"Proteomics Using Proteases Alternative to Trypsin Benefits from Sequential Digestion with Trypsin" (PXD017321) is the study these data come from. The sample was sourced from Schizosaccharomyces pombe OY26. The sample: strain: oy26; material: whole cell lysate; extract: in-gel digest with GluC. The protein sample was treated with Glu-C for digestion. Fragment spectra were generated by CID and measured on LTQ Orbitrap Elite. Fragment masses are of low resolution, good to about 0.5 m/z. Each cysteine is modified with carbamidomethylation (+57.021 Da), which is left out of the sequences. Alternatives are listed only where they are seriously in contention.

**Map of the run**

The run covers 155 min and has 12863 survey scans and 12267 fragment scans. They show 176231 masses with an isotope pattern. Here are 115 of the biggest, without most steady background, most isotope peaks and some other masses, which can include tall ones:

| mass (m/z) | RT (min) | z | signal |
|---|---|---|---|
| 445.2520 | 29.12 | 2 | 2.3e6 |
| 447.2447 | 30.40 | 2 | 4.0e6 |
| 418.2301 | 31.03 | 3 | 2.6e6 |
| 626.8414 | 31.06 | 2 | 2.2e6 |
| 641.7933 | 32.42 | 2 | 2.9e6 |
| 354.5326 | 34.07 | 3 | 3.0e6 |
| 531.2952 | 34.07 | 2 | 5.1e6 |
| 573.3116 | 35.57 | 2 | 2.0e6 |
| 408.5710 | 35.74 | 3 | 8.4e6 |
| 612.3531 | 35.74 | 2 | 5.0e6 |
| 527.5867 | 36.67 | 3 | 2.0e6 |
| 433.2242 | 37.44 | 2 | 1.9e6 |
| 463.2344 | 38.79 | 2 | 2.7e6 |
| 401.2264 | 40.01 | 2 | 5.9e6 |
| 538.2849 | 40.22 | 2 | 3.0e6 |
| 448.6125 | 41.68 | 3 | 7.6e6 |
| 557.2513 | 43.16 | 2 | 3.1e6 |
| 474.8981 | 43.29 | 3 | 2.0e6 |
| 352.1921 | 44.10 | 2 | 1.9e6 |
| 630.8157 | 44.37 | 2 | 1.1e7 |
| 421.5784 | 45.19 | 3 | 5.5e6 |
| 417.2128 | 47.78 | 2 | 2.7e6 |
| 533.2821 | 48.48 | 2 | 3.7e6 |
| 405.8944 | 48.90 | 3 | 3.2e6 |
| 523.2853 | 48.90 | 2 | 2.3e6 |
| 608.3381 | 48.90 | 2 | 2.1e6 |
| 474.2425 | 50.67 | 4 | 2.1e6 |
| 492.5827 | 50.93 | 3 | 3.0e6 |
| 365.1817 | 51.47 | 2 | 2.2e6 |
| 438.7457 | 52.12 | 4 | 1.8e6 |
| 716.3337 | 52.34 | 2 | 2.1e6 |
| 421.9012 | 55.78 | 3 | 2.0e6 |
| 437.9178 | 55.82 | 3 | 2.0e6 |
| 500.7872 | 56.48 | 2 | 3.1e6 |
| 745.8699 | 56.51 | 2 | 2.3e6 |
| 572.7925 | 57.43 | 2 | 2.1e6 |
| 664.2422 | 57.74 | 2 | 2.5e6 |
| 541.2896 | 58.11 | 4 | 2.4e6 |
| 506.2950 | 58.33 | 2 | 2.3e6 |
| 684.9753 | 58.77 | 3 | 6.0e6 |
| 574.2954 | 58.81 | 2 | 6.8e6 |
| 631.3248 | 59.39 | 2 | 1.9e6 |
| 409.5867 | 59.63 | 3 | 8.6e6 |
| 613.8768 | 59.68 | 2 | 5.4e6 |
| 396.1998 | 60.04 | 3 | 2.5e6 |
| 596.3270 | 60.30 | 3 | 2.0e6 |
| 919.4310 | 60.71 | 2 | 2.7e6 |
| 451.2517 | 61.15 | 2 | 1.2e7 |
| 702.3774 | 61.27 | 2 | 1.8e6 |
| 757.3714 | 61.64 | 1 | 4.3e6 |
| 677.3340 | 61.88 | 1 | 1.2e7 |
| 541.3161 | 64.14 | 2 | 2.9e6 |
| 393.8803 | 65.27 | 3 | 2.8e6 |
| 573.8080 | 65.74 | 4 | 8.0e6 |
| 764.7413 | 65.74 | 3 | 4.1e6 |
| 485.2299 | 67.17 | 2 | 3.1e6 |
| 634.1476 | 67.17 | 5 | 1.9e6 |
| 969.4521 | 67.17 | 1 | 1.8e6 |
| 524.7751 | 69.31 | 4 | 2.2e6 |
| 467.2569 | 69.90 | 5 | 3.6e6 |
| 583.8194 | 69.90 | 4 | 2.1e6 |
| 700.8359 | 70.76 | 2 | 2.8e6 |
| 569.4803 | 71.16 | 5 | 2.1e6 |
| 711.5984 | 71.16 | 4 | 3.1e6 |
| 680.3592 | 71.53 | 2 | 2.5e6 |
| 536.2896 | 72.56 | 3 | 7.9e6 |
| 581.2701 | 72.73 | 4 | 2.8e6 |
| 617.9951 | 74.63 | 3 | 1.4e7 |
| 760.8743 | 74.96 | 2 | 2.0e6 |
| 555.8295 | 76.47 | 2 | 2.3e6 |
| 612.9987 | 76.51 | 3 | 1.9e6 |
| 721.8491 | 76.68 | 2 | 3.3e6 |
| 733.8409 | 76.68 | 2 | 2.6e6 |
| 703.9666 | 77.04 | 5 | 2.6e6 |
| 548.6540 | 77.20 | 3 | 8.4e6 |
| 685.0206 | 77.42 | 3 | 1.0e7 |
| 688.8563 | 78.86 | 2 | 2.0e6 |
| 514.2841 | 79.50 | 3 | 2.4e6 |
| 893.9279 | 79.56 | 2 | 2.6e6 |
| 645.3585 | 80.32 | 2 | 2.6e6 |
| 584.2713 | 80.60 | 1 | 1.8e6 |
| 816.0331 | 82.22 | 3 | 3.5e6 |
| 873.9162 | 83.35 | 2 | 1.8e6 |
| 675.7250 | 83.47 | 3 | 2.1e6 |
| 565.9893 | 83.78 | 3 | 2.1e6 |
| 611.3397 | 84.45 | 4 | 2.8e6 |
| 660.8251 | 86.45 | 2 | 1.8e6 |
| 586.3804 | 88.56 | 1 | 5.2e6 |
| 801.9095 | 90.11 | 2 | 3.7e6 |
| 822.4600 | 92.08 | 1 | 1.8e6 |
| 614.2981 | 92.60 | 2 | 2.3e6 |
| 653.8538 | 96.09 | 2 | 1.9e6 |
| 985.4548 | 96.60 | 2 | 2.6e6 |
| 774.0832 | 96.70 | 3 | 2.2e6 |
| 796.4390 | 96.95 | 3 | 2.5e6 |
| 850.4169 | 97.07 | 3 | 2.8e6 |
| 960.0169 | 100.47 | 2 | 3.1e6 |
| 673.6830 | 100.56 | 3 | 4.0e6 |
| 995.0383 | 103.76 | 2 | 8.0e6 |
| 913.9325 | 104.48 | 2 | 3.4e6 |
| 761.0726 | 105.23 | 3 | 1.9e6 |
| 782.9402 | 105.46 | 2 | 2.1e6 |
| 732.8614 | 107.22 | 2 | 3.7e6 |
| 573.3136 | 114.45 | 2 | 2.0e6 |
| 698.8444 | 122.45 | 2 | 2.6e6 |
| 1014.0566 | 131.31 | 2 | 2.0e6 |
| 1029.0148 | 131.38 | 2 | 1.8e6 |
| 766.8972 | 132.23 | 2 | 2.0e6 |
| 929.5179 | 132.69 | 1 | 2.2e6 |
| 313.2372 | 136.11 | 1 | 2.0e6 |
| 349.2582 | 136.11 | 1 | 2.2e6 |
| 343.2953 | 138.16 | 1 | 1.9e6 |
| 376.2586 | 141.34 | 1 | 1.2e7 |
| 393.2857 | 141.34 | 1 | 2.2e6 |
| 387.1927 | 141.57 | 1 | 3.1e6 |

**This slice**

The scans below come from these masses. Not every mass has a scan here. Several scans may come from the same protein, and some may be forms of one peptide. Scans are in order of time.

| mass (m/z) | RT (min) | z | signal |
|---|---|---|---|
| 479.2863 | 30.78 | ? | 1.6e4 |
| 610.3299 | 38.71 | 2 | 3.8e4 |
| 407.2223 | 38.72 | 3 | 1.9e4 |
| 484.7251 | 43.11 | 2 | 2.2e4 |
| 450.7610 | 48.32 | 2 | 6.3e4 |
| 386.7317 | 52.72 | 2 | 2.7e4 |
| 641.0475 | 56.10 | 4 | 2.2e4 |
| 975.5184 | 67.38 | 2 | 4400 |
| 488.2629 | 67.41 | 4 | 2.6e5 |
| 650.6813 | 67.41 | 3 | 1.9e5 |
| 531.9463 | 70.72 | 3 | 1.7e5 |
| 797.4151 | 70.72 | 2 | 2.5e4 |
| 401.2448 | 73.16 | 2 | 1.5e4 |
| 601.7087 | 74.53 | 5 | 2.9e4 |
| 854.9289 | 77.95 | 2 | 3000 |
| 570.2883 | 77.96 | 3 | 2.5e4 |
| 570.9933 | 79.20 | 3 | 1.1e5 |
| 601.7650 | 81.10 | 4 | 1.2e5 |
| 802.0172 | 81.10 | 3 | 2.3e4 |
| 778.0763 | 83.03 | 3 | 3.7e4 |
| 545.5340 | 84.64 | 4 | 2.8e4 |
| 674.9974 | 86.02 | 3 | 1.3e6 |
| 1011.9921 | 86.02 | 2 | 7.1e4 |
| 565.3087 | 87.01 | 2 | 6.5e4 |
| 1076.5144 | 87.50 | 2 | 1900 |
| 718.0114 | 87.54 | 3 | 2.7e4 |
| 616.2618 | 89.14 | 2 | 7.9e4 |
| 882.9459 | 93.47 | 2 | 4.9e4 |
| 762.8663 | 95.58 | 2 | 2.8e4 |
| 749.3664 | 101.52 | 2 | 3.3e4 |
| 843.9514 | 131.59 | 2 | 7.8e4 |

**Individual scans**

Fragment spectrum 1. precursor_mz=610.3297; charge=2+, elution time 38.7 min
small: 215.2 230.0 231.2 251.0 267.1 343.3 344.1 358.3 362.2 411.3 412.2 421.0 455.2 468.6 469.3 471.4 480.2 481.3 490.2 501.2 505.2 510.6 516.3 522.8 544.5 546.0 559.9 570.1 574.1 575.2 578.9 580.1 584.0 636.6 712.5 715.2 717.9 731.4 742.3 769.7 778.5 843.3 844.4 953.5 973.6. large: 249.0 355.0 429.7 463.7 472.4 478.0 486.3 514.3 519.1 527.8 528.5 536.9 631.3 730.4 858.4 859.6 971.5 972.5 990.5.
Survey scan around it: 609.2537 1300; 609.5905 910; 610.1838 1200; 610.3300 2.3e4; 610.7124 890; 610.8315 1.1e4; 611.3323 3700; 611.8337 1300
Best candidate: TKKASDVQLTE
How sure: 0.99
Ion assignments:
- 249.0: y2
- 362.2: y3
- 490.2: y4
- 990.5: y9
- 559.9: y10^2
- 230.0: b2
- 358.3: b3
- 516.3: b5
- 631.3: b6
- 730.4: b7
- 858.4: b8
- 971.5: b9
- 486.3: b9^2
- 536.9: b10^2
- 844.4: y8-H2O
- 411.3: b4-H2O
- 953.5: b9-H2O
- 731.4: b7 13C
- 859.6: b8 13C
- 972.5: b9 13C

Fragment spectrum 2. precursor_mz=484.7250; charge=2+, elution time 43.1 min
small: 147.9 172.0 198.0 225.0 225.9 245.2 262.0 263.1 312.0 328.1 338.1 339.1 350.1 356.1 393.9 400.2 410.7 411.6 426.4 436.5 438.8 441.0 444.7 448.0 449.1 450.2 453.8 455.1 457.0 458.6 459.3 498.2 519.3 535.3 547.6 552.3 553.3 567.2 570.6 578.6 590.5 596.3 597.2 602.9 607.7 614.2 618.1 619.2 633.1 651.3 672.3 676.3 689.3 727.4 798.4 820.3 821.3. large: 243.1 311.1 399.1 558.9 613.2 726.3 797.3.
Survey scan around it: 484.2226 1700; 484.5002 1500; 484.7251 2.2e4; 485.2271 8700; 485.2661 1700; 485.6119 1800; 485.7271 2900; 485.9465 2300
Best candidate: GNAIDVHNE
How sure: 0.99
Ion assignments:
- 262.0: y2
- 399.1: y3
- 498.2: y4
- 613.2: y5
- 726.3: y6
- 797.3: y7
- 172.0: b2
- 243.1: b3
- 356.1: b4
- 596.3: y5-NH3
- 225.0: b3-H2O
- 225.9: b3-NH3
- 338.1: b4-H2O
- 339.1: b4-NH3
- 689.3: b7-H2O
- 328.1: a4
- 400.2: y3 13C
- 614.2: y5 13C
- 727.4: y6 13C
- 798.4: y7 13C

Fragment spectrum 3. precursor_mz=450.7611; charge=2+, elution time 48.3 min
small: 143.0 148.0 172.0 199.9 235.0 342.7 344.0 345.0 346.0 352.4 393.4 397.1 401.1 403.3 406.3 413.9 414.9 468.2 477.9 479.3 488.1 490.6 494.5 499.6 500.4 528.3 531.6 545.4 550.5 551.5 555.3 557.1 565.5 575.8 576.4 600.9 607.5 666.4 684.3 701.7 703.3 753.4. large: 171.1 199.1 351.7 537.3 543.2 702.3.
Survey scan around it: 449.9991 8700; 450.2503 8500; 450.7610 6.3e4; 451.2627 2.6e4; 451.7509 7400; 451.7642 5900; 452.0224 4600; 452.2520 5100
Best candidate: VVPRTISE
How sure: 0.99
Ion assignments:
- 235.0: y2
- 702.3: y6
- 351.7: y6^2
- 199.1: b2
- 666.4: b6
- 342.7: y6-H2O^2
- 171.1: a2
- 703.3: y6 13C

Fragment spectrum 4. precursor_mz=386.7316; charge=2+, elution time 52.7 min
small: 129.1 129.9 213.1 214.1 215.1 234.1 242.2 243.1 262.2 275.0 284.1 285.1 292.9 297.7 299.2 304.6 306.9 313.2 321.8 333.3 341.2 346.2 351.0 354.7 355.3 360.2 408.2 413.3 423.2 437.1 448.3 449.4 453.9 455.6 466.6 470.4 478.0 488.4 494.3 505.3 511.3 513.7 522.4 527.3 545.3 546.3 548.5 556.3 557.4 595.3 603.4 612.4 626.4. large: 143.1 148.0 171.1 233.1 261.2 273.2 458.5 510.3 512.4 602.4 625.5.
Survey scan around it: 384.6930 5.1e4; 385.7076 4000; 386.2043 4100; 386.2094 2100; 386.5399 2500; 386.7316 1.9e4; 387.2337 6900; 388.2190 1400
Best candidate: GLNKVLE
How sure: 0.99
Ion assignments:
- 148.0: y1
- 261.2: y2
- 360.2: y3
- 488.4: y4
- 602.4: y5
- 171.1: b2
- 413.3: b4
- 512.4: b5
- 625.5: b6
- 470.4: y4-H2O
- 494.3: b5-H2O
- 143.1: a2
- 603.4: y5 13C
- 626.4: b6 13C

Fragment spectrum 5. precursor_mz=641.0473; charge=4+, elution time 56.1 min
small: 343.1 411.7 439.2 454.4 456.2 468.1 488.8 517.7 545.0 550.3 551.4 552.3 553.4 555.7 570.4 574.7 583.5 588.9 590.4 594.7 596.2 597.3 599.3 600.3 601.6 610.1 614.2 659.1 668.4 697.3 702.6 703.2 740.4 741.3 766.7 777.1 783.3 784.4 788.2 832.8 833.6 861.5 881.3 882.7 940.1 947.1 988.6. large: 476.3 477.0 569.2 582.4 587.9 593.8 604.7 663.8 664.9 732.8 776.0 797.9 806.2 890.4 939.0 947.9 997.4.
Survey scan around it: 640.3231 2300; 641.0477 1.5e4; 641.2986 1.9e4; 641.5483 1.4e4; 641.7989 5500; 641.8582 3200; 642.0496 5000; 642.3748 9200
Best candidate: unidentified

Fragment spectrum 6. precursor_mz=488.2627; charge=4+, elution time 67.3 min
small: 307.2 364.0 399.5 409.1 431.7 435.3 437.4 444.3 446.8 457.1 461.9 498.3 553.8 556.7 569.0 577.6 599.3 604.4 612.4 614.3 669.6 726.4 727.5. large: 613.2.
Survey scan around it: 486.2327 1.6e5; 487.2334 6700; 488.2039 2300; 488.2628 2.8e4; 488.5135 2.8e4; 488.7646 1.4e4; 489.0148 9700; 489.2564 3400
Best candidate: IKDGKLVIDGNAIDVHNE
How sure: 0.90
Ion assignments:
- 577.6: b11^2
- 669.6: b13^2
- 613.2: y5 or b12^2

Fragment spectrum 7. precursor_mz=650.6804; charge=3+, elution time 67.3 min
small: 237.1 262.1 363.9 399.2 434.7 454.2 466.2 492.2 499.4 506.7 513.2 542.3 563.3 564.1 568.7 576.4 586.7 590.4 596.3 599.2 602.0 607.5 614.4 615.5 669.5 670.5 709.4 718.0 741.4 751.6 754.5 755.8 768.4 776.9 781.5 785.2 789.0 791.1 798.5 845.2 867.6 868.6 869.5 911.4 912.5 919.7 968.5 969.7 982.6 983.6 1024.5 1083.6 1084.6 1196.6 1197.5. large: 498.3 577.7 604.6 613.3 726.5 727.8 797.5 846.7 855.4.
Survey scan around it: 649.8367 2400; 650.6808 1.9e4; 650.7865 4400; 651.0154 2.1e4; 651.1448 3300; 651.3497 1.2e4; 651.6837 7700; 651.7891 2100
Compared with scan 2, the neutral mass is about 981.58 Da heavier. Recurring here: scan 2's y2, y3, y4, y5 and y6.
Best candidate: IKDGKLVIDGNAIDVHNE
How sure: 0.99
Ion assignments:
- 262.1: y2
- 399.2: y3
- 498.3: y4
- 613.3: y5
- 726.5: y6
- 363.9: y6^2
- 911.4: y8
- 968.5: y9
- 1083.6: y10
- 1196.6: y11
- 599.2: y11^2
- 855.4: y16^2
- 754.5: b7
- 867.6: b8
- 982.6: b9
- 492.2: b9^2
- 577.7: b11^2
- 669.5: b13^2
- 776.9: b15^2
- 845.2: b16^2
- 602.0: b17^3
- 709.4: y6-NH3
- 718.0: b14-H2O^2
- 542.3: y10^2 or b5
- 797.5: y7 or y15^2
- 499.4: y4 13C
- 614.4: y5 13C
- 868.6: b8 13C
- 912.5: y8 13C
- 1084.6: y10 13C

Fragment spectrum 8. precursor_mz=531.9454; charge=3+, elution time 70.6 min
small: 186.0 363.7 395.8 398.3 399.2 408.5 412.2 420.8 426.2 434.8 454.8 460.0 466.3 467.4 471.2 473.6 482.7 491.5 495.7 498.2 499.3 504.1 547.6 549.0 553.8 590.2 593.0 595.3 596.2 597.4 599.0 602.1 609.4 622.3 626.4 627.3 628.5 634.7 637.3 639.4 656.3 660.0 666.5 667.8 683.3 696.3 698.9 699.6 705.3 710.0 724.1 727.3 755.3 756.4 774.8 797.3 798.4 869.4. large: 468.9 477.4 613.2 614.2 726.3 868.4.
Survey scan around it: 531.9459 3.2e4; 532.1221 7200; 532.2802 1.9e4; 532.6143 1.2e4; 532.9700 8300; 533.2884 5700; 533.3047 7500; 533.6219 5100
Relative to scan 7, the neutral mass is about 356.21 Da lighter. Recurring here: that scan's y4, y5, y6, y6^2 and y11^2. Moved by the same mass, divided by the ion's charge: scan 7's b7 to 398.3 (b4 here), b9 to 626.4 (b6 here), b13^2 to 491.5 (b10^2 here).
Best candidate: GKLVIDGNAIDVHNE
How sure: 0.99
Ion assignments:
- 498.2: y4
- 613.2: y5
- 726.3: y6
- 363.7: y6^2
- 599.0: y11^2
- 186.0: b2
- 398.3: b4
- 626.4: b6
- 683.3: b7
- 868.4: b9
- 434.8: b9^2
- 491.5: b10^2
- 596.2: y5-NH3
- 609.4: b6-NH3
- 426.2: b9-NH3^2 or b9-H2O^2
- 482.7: b10-NH3^2 or b10-H2O^2
- 499.3: y4 13C
- 614.2: y5 13C
- 727.3: y6 13C
- 869.4: b9 13C

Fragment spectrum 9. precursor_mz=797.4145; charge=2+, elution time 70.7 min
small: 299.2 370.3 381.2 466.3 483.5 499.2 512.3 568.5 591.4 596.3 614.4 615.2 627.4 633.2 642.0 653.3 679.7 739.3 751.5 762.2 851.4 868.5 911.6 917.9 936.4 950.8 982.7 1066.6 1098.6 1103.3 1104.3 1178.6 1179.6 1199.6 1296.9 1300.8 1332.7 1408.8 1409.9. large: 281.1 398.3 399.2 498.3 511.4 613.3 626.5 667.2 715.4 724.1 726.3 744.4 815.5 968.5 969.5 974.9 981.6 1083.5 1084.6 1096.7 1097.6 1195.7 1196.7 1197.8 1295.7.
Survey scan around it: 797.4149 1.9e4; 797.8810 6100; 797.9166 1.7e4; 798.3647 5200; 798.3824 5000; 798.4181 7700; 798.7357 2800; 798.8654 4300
The same neutral mass as scan 8, in a different charge state and at about the same time. Recurring here: that scan's b4, b6, b9, y4, y5 and y6.
Best candidate: GKLVIDGNAIDVHNE
How sure: 0.99
Ion assignments:
- 399.2: y3
- 498.3: y4
- 613.3: y5
- 726.3: y6
- 968.5: y9
- 1083.5: y10
- 1196.7: y11
- 1295.7: y12
- 1408.8: y13
- 299.2: b3
- 398.3: b4
- 511.4: b5
- 626.5: b6
- 868.5: b9
- 981.6: b10
- 1096.7: b11
- 1195.7: b12
- 1332.7: b13
- 724.1: b14^2
- 596.3: y5-NH3
- 1179.6: y11-NH3
- 281.1: b3-H2O
- 851.4: b9-NH3
- 370.3: a4
- 483.5: a5
- 381.2: y3-H2O or b4-NH3
- 1178.6: y11-H2O or b12-NH3
- 499.2: y4 13C
- 512.3: b5 13C
- 614.4: y5 13C
- 627.4: b6 13C
- 969.5: y9 13C
- 982.7: b10 13C
- 1084.6: y10 13C
- 1097.6: b11 13C
- 1197.8: y11 13C
- 1296.9: y12 13C
- 1409.9: y13 13C

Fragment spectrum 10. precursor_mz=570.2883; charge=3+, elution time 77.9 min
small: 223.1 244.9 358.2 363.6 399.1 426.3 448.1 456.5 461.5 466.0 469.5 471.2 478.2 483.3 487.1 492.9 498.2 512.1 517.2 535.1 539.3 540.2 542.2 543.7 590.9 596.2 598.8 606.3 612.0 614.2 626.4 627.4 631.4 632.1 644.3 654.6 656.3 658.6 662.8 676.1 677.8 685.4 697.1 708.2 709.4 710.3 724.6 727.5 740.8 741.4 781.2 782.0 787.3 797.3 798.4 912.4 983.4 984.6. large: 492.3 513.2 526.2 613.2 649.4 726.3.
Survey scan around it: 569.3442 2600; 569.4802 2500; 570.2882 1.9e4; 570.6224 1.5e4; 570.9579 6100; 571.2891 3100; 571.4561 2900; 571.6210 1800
Against scan 9, this peptide measures about 115.03 Da heavier. The peaks in common include that scan's y3, y4, y5 and y6. Shifted by that mass: that scan's b4 to 513.2 (b5 here), b5 to 626.4 (b6 here), b6 to 741.4 (b7 here), b9 to 983.4 (b10 here).
Best candidate: DGKLVIDGNAIDVHNE
How sure: 0.99
Ion assignments:
- 399.1: y3
- 498.2: y4
- 613.2: y5
- 726.3: y6
- 363.6: y6^2
- 797.3: y7
- 542.2: y10^2
- 598.8: y11^2
- 513.2: b5
- 626.4: b6
- 741.4: b7
- 912.4: b9
- 983.4: b10
- 492.3: b10^2
- 606.3: b12^2
- 656.3: b13^2
- 596.2: y5-NH3
- 709.4: y6-NH3
- 456.5: y8^2 or b9^2
- 483.3: b10-H2O^2 or b14^3
- 540.2: b11-NH3^2 or b11-H2O^2
- 614.2: y5 13C
- 627.4: b6 13C
- 727.5: y6 13C
- 984.6: b10 13C

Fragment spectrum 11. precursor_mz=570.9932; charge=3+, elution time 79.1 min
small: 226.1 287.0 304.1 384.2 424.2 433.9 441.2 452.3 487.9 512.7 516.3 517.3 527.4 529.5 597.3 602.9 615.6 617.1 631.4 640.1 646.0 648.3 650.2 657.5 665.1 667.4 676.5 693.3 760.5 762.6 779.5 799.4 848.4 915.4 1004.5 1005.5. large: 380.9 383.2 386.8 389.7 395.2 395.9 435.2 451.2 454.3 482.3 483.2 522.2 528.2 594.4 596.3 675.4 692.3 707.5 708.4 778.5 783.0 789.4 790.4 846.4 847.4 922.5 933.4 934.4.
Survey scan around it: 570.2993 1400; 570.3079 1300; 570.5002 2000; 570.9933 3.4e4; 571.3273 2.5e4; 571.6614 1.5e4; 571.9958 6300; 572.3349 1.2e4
Best candidate: [Acetyl]-ALRVPKASGPQLFRE
How sure: 0.99
Ion assignments:
- 304.1: y2
- 451.2: y3
- 692.3: y5
- 789.4: y6
- 395.2: y6^2
- 846.4: y7
- 933.4: y8
- 1004.5: y9
- 615.6: y11^2
- 665.1: y12^2
- 799.4: y14^2
- 383.2: b3
- 482.3: b4
- 707.5: b6
- 778.5: b7
- 389.7: b7^2
- 922.5: b9
- 631.4: b12^2
- 522.2: b14^3
- 760.5: b7-H2O
- 380.9: b7-H2O^2
- 454.3: a4
- 424.2: y7^2 or b8-H2O^2
- 384.2: b3 13C
- 452.3: y3 13C
- 483.2: b4 13C
- 693.3: y5 13C
- 708.4: b6 13C
- 779.5: b7 13C
- 790.4: y6 13C
- 847.4: y7 13C
- 934.4: y8 13C
- 1005.5: y9 13C

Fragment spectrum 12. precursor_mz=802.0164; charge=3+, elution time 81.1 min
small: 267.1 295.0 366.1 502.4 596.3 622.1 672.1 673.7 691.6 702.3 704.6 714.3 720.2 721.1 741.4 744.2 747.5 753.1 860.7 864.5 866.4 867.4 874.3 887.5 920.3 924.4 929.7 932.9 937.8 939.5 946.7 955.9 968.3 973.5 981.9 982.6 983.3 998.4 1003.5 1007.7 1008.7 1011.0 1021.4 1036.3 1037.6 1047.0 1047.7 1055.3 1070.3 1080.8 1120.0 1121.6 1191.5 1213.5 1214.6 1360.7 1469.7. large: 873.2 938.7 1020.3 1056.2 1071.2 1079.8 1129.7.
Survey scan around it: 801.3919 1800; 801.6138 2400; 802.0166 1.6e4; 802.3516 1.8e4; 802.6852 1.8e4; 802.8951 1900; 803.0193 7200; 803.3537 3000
Best candidate: YMAYMFKYDSTHGRFDGSVE
How sure: 0.99
Ion assignments:
- 866.4: y8
- 1003.5: y9
- 502.4: y9^2
- 1191.5: y11
- 596.3: y11^2
- 1469.7: y13
- 873.2: y15^2
- 938.7: y16^2
- 1020.3: y17^2
- 1055.3: y18^2
- 295.0: b2
- 366.1: b3
- 1213.5: b9
- 1007.7: b16^2
- 1079.8: b18^2
- 720.2: b18^3
- 267.1: a2
- 867.4: y8 13C
- 1214.6: b9 13C

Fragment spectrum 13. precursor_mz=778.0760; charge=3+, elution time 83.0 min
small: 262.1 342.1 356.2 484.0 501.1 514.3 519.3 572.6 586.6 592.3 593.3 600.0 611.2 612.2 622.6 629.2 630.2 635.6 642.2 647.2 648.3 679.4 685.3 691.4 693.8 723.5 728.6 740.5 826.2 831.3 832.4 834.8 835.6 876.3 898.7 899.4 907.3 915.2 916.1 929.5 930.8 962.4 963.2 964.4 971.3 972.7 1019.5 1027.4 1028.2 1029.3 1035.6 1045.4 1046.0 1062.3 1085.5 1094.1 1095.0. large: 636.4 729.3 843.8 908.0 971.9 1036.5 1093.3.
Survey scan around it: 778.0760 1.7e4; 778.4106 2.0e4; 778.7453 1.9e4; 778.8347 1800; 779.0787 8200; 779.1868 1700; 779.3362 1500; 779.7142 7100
Best candidate: LEVIHPAAKLVVDATQQQENE
How sure: 0.99
Ion assignments:
- 262.1: y2
- 519.3: y4
- 647.2: y5
- 876.3: y7
- 1062.3: y9
- 342.1: b3
- 592.3: b5
- 831.3: b8
- 586.6: b11^2
- 636.4: b12^2
- 693.8: b13^2
- 843.8: b16^2
- 908.0: b17^2
- 971.9: b18^2
- 1036.5: b19^2
- 1093.3: b20^2
- 898.7: b17-H2O^2
- 691.4: b19^3 or y19-H2O^3
- 729.3: b14^2 or b20^3
- 593.3: b5 13C
- 832.4: b8 13C

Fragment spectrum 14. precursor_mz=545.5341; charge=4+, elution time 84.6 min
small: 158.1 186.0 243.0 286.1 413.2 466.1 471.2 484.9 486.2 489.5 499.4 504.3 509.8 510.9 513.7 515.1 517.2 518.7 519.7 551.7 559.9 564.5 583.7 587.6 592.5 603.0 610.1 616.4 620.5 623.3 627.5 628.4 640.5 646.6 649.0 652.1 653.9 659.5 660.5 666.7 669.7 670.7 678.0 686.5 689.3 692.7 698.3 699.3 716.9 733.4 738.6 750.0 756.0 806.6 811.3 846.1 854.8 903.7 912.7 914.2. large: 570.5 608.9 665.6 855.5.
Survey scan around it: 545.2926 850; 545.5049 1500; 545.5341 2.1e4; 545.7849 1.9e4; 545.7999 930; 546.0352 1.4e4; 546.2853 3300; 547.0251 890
Best candidate: NAGLDPTDVISKLYAAHHKE
How sure: 0.99
Ion assignments:
- 692.7: y6
- 855.5: y7
- 592.5: y10^2
- 649.0: y11^2
- 698.3: y12^2
- 466.1: y12^3
- 756.0: y13^2
- 570.5: y15^3
- 912.7: y16^2
- 608.9: y16^3
- 646.6: y17^3
- 665.6: y18^3
- 186.0: b2
- 243.0: b3
- 689.3: y19^3 or y12-H2O^2

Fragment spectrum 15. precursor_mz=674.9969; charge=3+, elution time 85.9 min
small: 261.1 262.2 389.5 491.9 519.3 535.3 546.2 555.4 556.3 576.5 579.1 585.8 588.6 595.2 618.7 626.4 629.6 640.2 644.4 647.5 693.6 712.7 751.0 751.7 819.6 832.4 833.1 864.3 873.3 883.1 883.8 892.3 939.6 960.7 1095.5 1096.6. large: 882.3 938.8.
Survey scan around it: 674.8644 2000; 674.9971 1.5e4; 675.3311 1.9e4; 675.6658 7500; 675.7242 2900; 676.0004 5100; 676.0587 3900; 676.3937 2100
Best candidate: RDPADIKWSTSGADYVIE
How sure: 0.99
Ion assignments:
- 261.1: y2
- 693.6: b13^2
- 751.0: b14^2
- 832.4: b15^2
- 882.3: b16^2
- 588.6: b16^3
- 938.8: b17^2
- 626.4: b17^3
- 555.4: b5 or b15^3

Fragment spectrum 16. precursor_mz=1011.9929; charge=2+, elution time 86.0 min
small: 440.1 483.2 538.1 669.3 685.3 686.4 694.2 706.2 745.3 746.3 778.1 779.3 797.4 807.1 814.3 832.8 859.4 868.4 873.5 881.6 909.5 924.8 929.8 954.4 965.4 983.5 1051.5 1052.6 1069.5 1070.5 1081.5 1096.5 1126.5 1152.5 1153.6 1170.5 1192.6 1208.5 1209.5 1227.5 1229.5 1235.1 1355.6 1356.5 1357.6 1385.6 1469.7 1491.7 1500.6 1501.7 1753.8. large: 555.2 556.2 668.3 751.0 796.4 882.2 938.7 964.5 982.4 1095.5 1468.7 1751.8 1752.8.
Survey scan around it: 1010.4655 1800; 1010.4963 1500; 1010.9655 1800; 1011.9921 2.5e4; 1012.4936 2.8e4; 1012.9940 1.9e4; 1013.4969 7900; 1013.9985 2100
Best candidate: RDPADIKWSTSGADYVIE
How sure: 0.99
Ion assignments:
- 954.4: y9
- 1227.5: y11
- 1355.6: y12
- 1468.7: y13
- 1751.8: y16
- 440.1: b4
- 555.2: b5
- 668.3: b6
- 796.4: b7
- 982.4: b8
- 1069.5: b9
- 1170.5: b10
- 1385.6: b13
- 1500.6: b14
- 751.0: b14^2
- 938.7: b17^2
- 924.8: y17-H2O^2
- 538.1: b5-NH3
- 779.3: b7-NH3
- 964.5: b8-H2O
- 1051.5: b9-H2O
- 1152.5: b10-H2O
- 1229.5: a11
- 556.2: b5 13C
- 669.3: b6 13C
- 797.4: b7 13C
- 983.5: b8 13C
- 1070.5: b9 13C
- 1356.5: y12 13C
- 1469.7: y13 13C
- 1501.7: b14 13C
- 1752.8: y16 13C

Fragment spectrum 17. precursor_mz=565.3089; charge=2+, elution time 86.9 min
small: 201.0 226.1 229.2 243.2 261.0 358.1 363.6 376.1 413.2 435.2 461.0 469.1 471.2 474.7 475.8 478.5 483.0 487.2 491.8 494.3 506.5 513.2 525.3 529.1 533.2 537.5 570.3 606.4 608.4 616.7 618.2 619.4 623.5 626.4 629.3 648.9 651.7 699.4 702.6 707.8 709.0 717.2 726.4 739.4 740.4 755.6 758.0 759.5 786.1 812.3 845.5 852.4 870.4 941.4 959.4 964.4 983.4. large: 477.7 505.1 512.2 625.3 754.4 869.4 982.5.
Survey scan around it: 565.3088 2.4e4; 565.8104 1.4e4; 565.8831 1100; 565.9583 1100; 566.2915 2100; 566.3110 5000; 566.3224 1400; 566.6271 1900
Against scan 4, this peptide measures about 357.15 Da heavier. Recurring here: scan 4's b4, b5, b6 and y2. Shifted by that mass: scan 4's y1 to 505.1 (y4 here), y3 to 717.2 (y6 here), y5 to 959.4 (y8 here).
Best candidate: GLNKVLEDLE
How sure: 0.99
Ion assignments:
- 261.0: y2
- 376.1: y3
- 505.1: y4
- 618.2: y5
- 717.2: y6
- 959.4: y8
- 413.2: b4
- 512.2: b5
- 625.3: b6
- 754.4: b7
- 869.4: b8
- 435.2: b8^2
- 982.5: b9
- 491.8: b9^2
- 358.1: y3-H2O
- 487.2: y4-H2O
- 941.4: y8-H2O
- 494.3: b5-H2O
- 852.4: b8-NH3
- 964.4: b9-H2O
- 726.4: a7
- 513.2: b5 13C
- 619.4: y5 13C
- 626.4: b6 13C
- 870.4: b8 13C
- 983.4: b9 13C

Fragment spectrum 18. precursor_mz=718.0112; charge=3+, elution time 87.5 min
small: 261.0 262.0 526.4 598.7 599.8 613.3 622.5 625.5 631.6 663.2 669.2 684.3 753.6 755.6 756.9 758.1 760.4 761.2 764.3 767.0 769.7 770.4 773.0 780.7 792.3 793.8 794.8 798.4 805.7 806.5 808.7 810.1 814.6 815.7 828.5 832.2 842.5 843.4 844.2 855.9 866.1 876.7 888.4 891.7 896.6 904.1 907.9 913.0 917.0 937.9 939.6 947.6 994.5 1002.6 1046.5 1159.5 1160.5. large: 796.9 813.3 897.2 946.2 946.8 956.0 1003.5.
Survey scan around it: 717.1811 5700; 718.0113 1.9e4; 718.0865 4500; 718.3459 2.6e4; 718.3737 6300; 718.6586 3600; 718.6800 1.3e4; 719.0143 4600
Against scan 16, the neutral mass is about 129.04 Da heavier. Shifted by that mass, divided by the ion's charge: scan 16's b5 to 684.3 (b6 here), b14^2 to 815.7 (b15^2 here), b17^2 to 1003.5 (b18^2 here).
Best candidate: ERDPADIKWSTSGADYVIE
How sure: 0.99
Ion assignments:
- 261.0: y2
- 792.3: y14^2
- 684.3: b6
- 758.1: b14^2
- 815.7: b15^2
- 897.2: b16^2
- 946.8: b17^2
- 631.6: b17^3
- 1003.5: b18^2
- 937.9: b17-NH3^2 or b17-H2O^2

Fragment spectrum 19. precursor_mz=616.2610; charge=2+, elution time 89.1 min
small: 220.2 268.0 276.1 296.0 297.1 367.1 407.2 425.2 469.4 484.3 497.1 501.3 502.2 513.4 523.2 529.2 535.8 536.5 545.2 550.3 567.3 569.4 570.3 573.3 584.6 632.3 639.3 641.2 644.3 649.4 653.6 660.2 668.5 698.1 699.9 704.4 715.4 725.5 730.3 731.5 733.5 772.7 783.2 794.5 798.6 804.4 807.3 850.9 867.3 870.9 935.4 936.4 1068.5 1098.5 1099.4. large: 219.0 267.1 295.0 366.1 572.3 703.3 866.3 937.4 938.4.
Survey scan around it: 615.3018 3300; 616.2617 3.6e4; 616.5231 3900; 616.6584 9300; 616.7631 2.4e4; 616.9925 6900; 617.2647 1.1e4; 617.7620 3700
Against scan 12, the neutral mass is about 1172.52 Da lighter. Recurring here: that scan's b2 and b3. Moved by the same mass: scan 12's y13 to 297.1 (y2 here).
Best candidate: YMAYMFKYD
How sure: 0.99
Ion assignments:
- 297.1: y2
- 425.2: y3
- 572.3: y4
- 703.3: y5
- 866.3: y6
- 937.4: y7
- 1068.5: y8
- 295.0: b2
- 366.1: b3
- 529.2: b4
- 660.2: b5
- 807.3: b6
- 935.4: b7
- 1098.5: b8
- 407.2: y3-H2O
- 267.1: a2
- 501.3: a4
- 632.3: a5
- 367.1: b3 13C
- 573.3: y4 13C
- 704.4: y5 13C
- 867.3: y6 13C
- 936.4: b7 13C
- 938.4: y7 13C
- 1099.4: b8 13C

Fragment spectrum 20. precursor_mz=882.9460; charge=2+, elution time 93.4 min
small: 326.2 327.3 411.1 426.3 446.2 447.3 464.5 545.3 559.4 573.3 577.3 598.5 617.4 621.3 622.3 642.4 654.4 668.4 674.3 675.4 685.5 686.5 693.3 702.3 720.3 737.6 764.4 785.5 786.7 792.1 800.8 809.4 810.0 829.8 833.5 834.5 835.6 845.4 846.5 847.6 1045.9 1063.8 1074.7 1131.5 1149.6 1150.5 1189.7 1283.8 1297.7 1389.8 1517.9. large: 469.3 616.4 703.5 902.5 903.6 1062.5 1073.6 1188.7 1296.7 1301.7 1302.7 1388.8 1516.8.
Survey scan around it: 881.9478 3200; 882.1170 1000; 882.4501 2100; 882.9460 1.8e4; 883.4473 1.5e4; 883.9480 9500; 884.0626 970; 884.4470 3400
Best candidate: AKVAVFSCPLDISQTE
How sure: 0.99
Ion assignments:
- 577.3: y5
- 902.5: y8
- 1062.5: y9
- 1149.6: y10
- 1296.7: y11
- 469.3: b5
- 616.4: b6
- 703.5: b7
- 1073.6: b10
- 1188.7: b11
- 1301.7: b12
- 1388.8: b13
- 1516.8: b14
- 446.2: y4-H2O
- 559.4: y5-H2O
- 674.3: y6-H2O
- 598.5: b6-H2O
- 685.5: b7-H2O
- 686.5: b7-NH3
- 845.4: b8-H2O
- 846.5: b8-NH3
- 1283.8: b12-H2O
- 642.4: b12-H2O^2
- 617.4: b6 13C
- 903.6: y8 13C
- 1074.7: b10 13C
- 1150.5: y10 13C
- 1189.7: b11 13C
- 1297.7: y11 13C
- 1302.7: b12 13C
- 1389.8: b13 13C
- 1517.9: b14 13C

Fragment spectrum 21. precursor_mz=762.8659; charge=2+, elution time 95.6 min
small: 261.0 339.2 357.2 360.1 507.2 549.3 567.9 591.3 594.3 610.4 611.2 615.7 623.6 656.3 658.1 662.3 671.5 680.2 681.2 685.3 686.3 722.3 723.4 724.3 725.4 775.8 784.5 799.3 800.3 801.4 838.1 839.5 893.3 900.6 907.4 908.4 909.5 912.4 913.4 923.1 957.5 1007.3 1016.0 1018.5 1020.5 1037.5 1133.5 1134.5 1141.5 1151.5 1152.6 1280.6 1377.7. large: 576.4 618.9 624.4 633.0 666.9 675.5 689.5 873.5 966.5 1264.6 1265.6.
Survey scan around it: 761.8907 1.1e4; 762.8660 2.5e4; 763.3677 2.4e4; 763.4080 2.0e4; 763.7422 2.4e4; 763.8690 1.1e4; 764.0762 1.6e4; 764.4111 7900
Best candidate: MLDFSKGEENLIE
How sure: 0.99
Ion assignments:
- 261.0: y2
- 1018.5: y9
- 1280.6: y11
- 360.1: b3
- 507.2: b4
- 594.3: b5
- 722.3: b6
- 908.4: b8
- 1037.5: b9
- 1151.5: b10
- 1264.6: b11
- 633.0: b11^2
- 1377.7: b12
- 689.5: b12^2
- 357.2: y3-NH3
- 913.4: y8-H2O
- 1020.5: b9-NH3
- 1133.5: b10-H2O
- 576.4: b10^2 or b5-H2O
- 723.4: b6 13C
- 909.5: b8 13C
- 1152.6: b10 13C
- 1265.6: b11 13C

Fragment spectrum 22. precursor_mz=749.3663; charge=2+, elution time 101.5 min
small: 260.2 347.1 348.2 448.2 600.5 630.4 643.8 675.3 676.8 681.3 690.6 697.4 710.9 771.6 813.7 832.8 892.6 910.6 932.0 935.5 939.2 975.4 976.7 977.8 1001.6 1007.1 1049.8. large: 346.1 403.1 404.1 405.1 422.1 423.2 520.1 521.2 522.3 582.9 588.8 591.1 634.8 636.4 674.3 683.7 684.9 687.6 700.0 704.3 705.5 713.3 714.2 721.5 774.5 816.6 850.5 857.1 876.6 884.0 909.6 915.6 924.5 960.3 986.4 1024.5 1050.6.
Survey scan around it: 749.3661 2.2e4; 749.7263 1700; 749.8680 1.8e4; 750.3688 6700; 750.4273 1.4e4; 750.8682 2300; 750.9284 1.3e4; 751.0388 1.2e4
Best candidate: unidentified

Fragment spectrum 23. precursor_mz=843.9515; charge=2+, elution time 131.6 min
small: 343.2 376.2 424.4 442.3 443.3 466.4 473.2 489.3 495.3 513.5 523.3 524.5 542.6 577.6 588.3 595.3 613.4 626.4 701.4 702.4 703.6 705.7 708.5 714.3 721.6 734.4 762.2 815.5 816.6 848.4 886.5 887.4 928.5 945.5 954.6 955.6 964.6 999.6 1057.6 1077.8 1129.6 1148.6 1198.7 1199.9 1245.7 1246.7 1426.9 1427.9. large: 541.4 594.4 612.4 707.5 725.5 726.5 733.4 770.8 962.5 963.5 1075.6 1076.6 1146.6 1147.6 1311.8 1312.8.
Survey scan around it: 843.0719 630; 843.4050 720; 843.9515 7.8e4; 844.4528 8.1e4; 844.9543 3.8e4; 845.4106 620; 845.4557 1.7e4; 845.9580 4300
Best candidate: TIQVVAINDPFIDLE
How sure: 0.99
Ion assignments:
- 376.2: y3
- 489.3: y4
- 733.4: y6
- 848.4: y7
- 962.5: y8
- 1075.6: y9
- 1146.6: y10
- 1245.7: y11
- 343.2: b3
- 442.3: b4
- 541.4: b5
- 612.4: b6
- 725.5: b7
- 954.6: b9
- 1198.7: b11
- 1311.8: b12
- 1426.9: b13
- 945.5: y8-NH3
- 1057.6: y9-H2O
- 1129.6: y10-NH3
- 424.4: b4-H2O
- 523.3: b5-H2O
- 594.4: b6-H2O
- 707.5: b7-H2O
- 513.5: a5
- 443.3: b4 13C
- 524.5: b5-H2O 13C
- 613.4: b6 13C
- 726.5: b7 13C
- 734.4: y6 13C
- 963.5: y8 13C
- 1076.6: y9 13C
- 1147.6: y10 13C
- 1246.7: y11 13C

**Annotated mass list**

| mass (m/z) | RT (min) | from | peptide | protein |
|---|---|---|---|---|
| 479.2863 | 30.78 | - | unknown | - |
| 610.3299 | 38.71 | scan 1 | TKKASDVQLTE | cta4 |
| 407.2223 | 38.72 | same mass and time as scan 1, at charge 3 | TKKASDVQLTE | cta4 |
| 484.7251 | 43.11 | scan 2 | GNAIDVHNE | tdh1 |
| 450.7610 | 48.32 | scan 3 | VVPRTISE | cct8 |
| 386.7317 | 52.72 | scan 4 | GLNKVLE | cta4 |
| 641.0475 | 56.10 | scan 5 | unknown | - |
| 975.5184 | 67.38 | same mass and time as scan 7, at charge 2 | IKDGKLVIDGNAIDVHNE | tdh1 |
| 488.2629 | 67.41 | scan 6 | IKDGKLVIDGNAIDVHNE | tdh1 |
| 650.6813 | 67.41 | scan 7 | IKDGKLVIDGNAIDVHNE | tdh1 |
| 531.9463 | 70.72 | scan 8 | GKLVIDGNAIDVHNE | tdh1 |
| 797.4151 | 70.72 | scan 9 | GKLVIDGNAIDVHNE | tdh1 |
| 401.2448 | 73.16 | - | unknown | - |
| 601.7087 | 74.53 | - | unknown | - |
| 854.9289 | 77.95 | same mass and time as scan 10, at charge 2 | DGKLVIDGNAIDVHNE | tdh1 |
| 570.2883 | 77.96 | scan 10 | DGKLVIDGNAIDVHNE | tdh1 |
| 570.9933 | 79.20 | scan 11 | [Acetyl]-ALRVPKASGPQLFRE | cct8 |
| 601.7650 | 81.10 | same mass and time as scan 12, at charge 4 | YMAYMFKYDSTHGRFDGSVE | tdh1 |
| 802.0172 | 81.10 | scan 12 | YMAYMFKYDSTHGRFDGSVE | tdh1 |
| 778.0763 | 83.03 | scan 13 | LEVIHPAAKLVVDATQQQENE | cct8 |
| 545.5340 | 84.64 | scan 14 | NAGLDPTDVISKLYAAHHKE | cct8 |
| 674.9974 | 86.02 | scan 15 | RDPADIKWSTSGADYVIE | tdh1 |
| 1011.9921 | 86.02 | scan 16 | RDPADIKWSTSGADYVIE | tdh1 |
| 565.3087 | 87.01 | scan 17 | GLNKVLEDLE | cta4 |
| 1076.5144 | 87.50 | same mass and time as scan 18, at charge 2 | ERDPADIKWSTSGADYVIE | tdh1 |
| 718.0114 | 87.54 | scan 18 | ERDPADIKWSTSGADYVIE | tdh1 |
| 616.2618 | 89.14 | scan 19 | YMAYMFKYD | tdh1 (or a close relative) |
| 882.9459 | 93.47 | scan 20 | AKVAVFSCPLDISQTE | cct8 |
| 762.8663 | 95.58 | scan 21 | MLDFSKGEENLIE | cct8 |
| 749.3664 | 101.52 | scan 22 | unknown | - |
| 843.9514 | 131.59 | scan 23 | TIQVVAINDPFIDLE | tdh1 |

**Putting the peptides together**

- Scans 1, 4 and 17: 3 peptides of Endoplasmic reticulum transmembrane helix translocase (cta4, O14072). These scans cover residues 905-925 of its 1211 residues.
- Scans 2, 6, 7, 8, 9, 10, 12, 15, 16, 18, 19 and 23: 9 peptides of Glyceraldehyde-3-phosphate dehydrogenase 1 (tdh1, P78958). These scans cover residues 27-97 of its 336 residues. 1 of the peptides could also come from a close relative.
- Scans 3, 11, 13, 14, 20 and 21: 6 peptides of Probable T-complex protein 1 subunit theta (cct8, P78921). These scans cover residues 2-16, 75-95, 237-252, 265-277 and 447-474 of its 546 residues.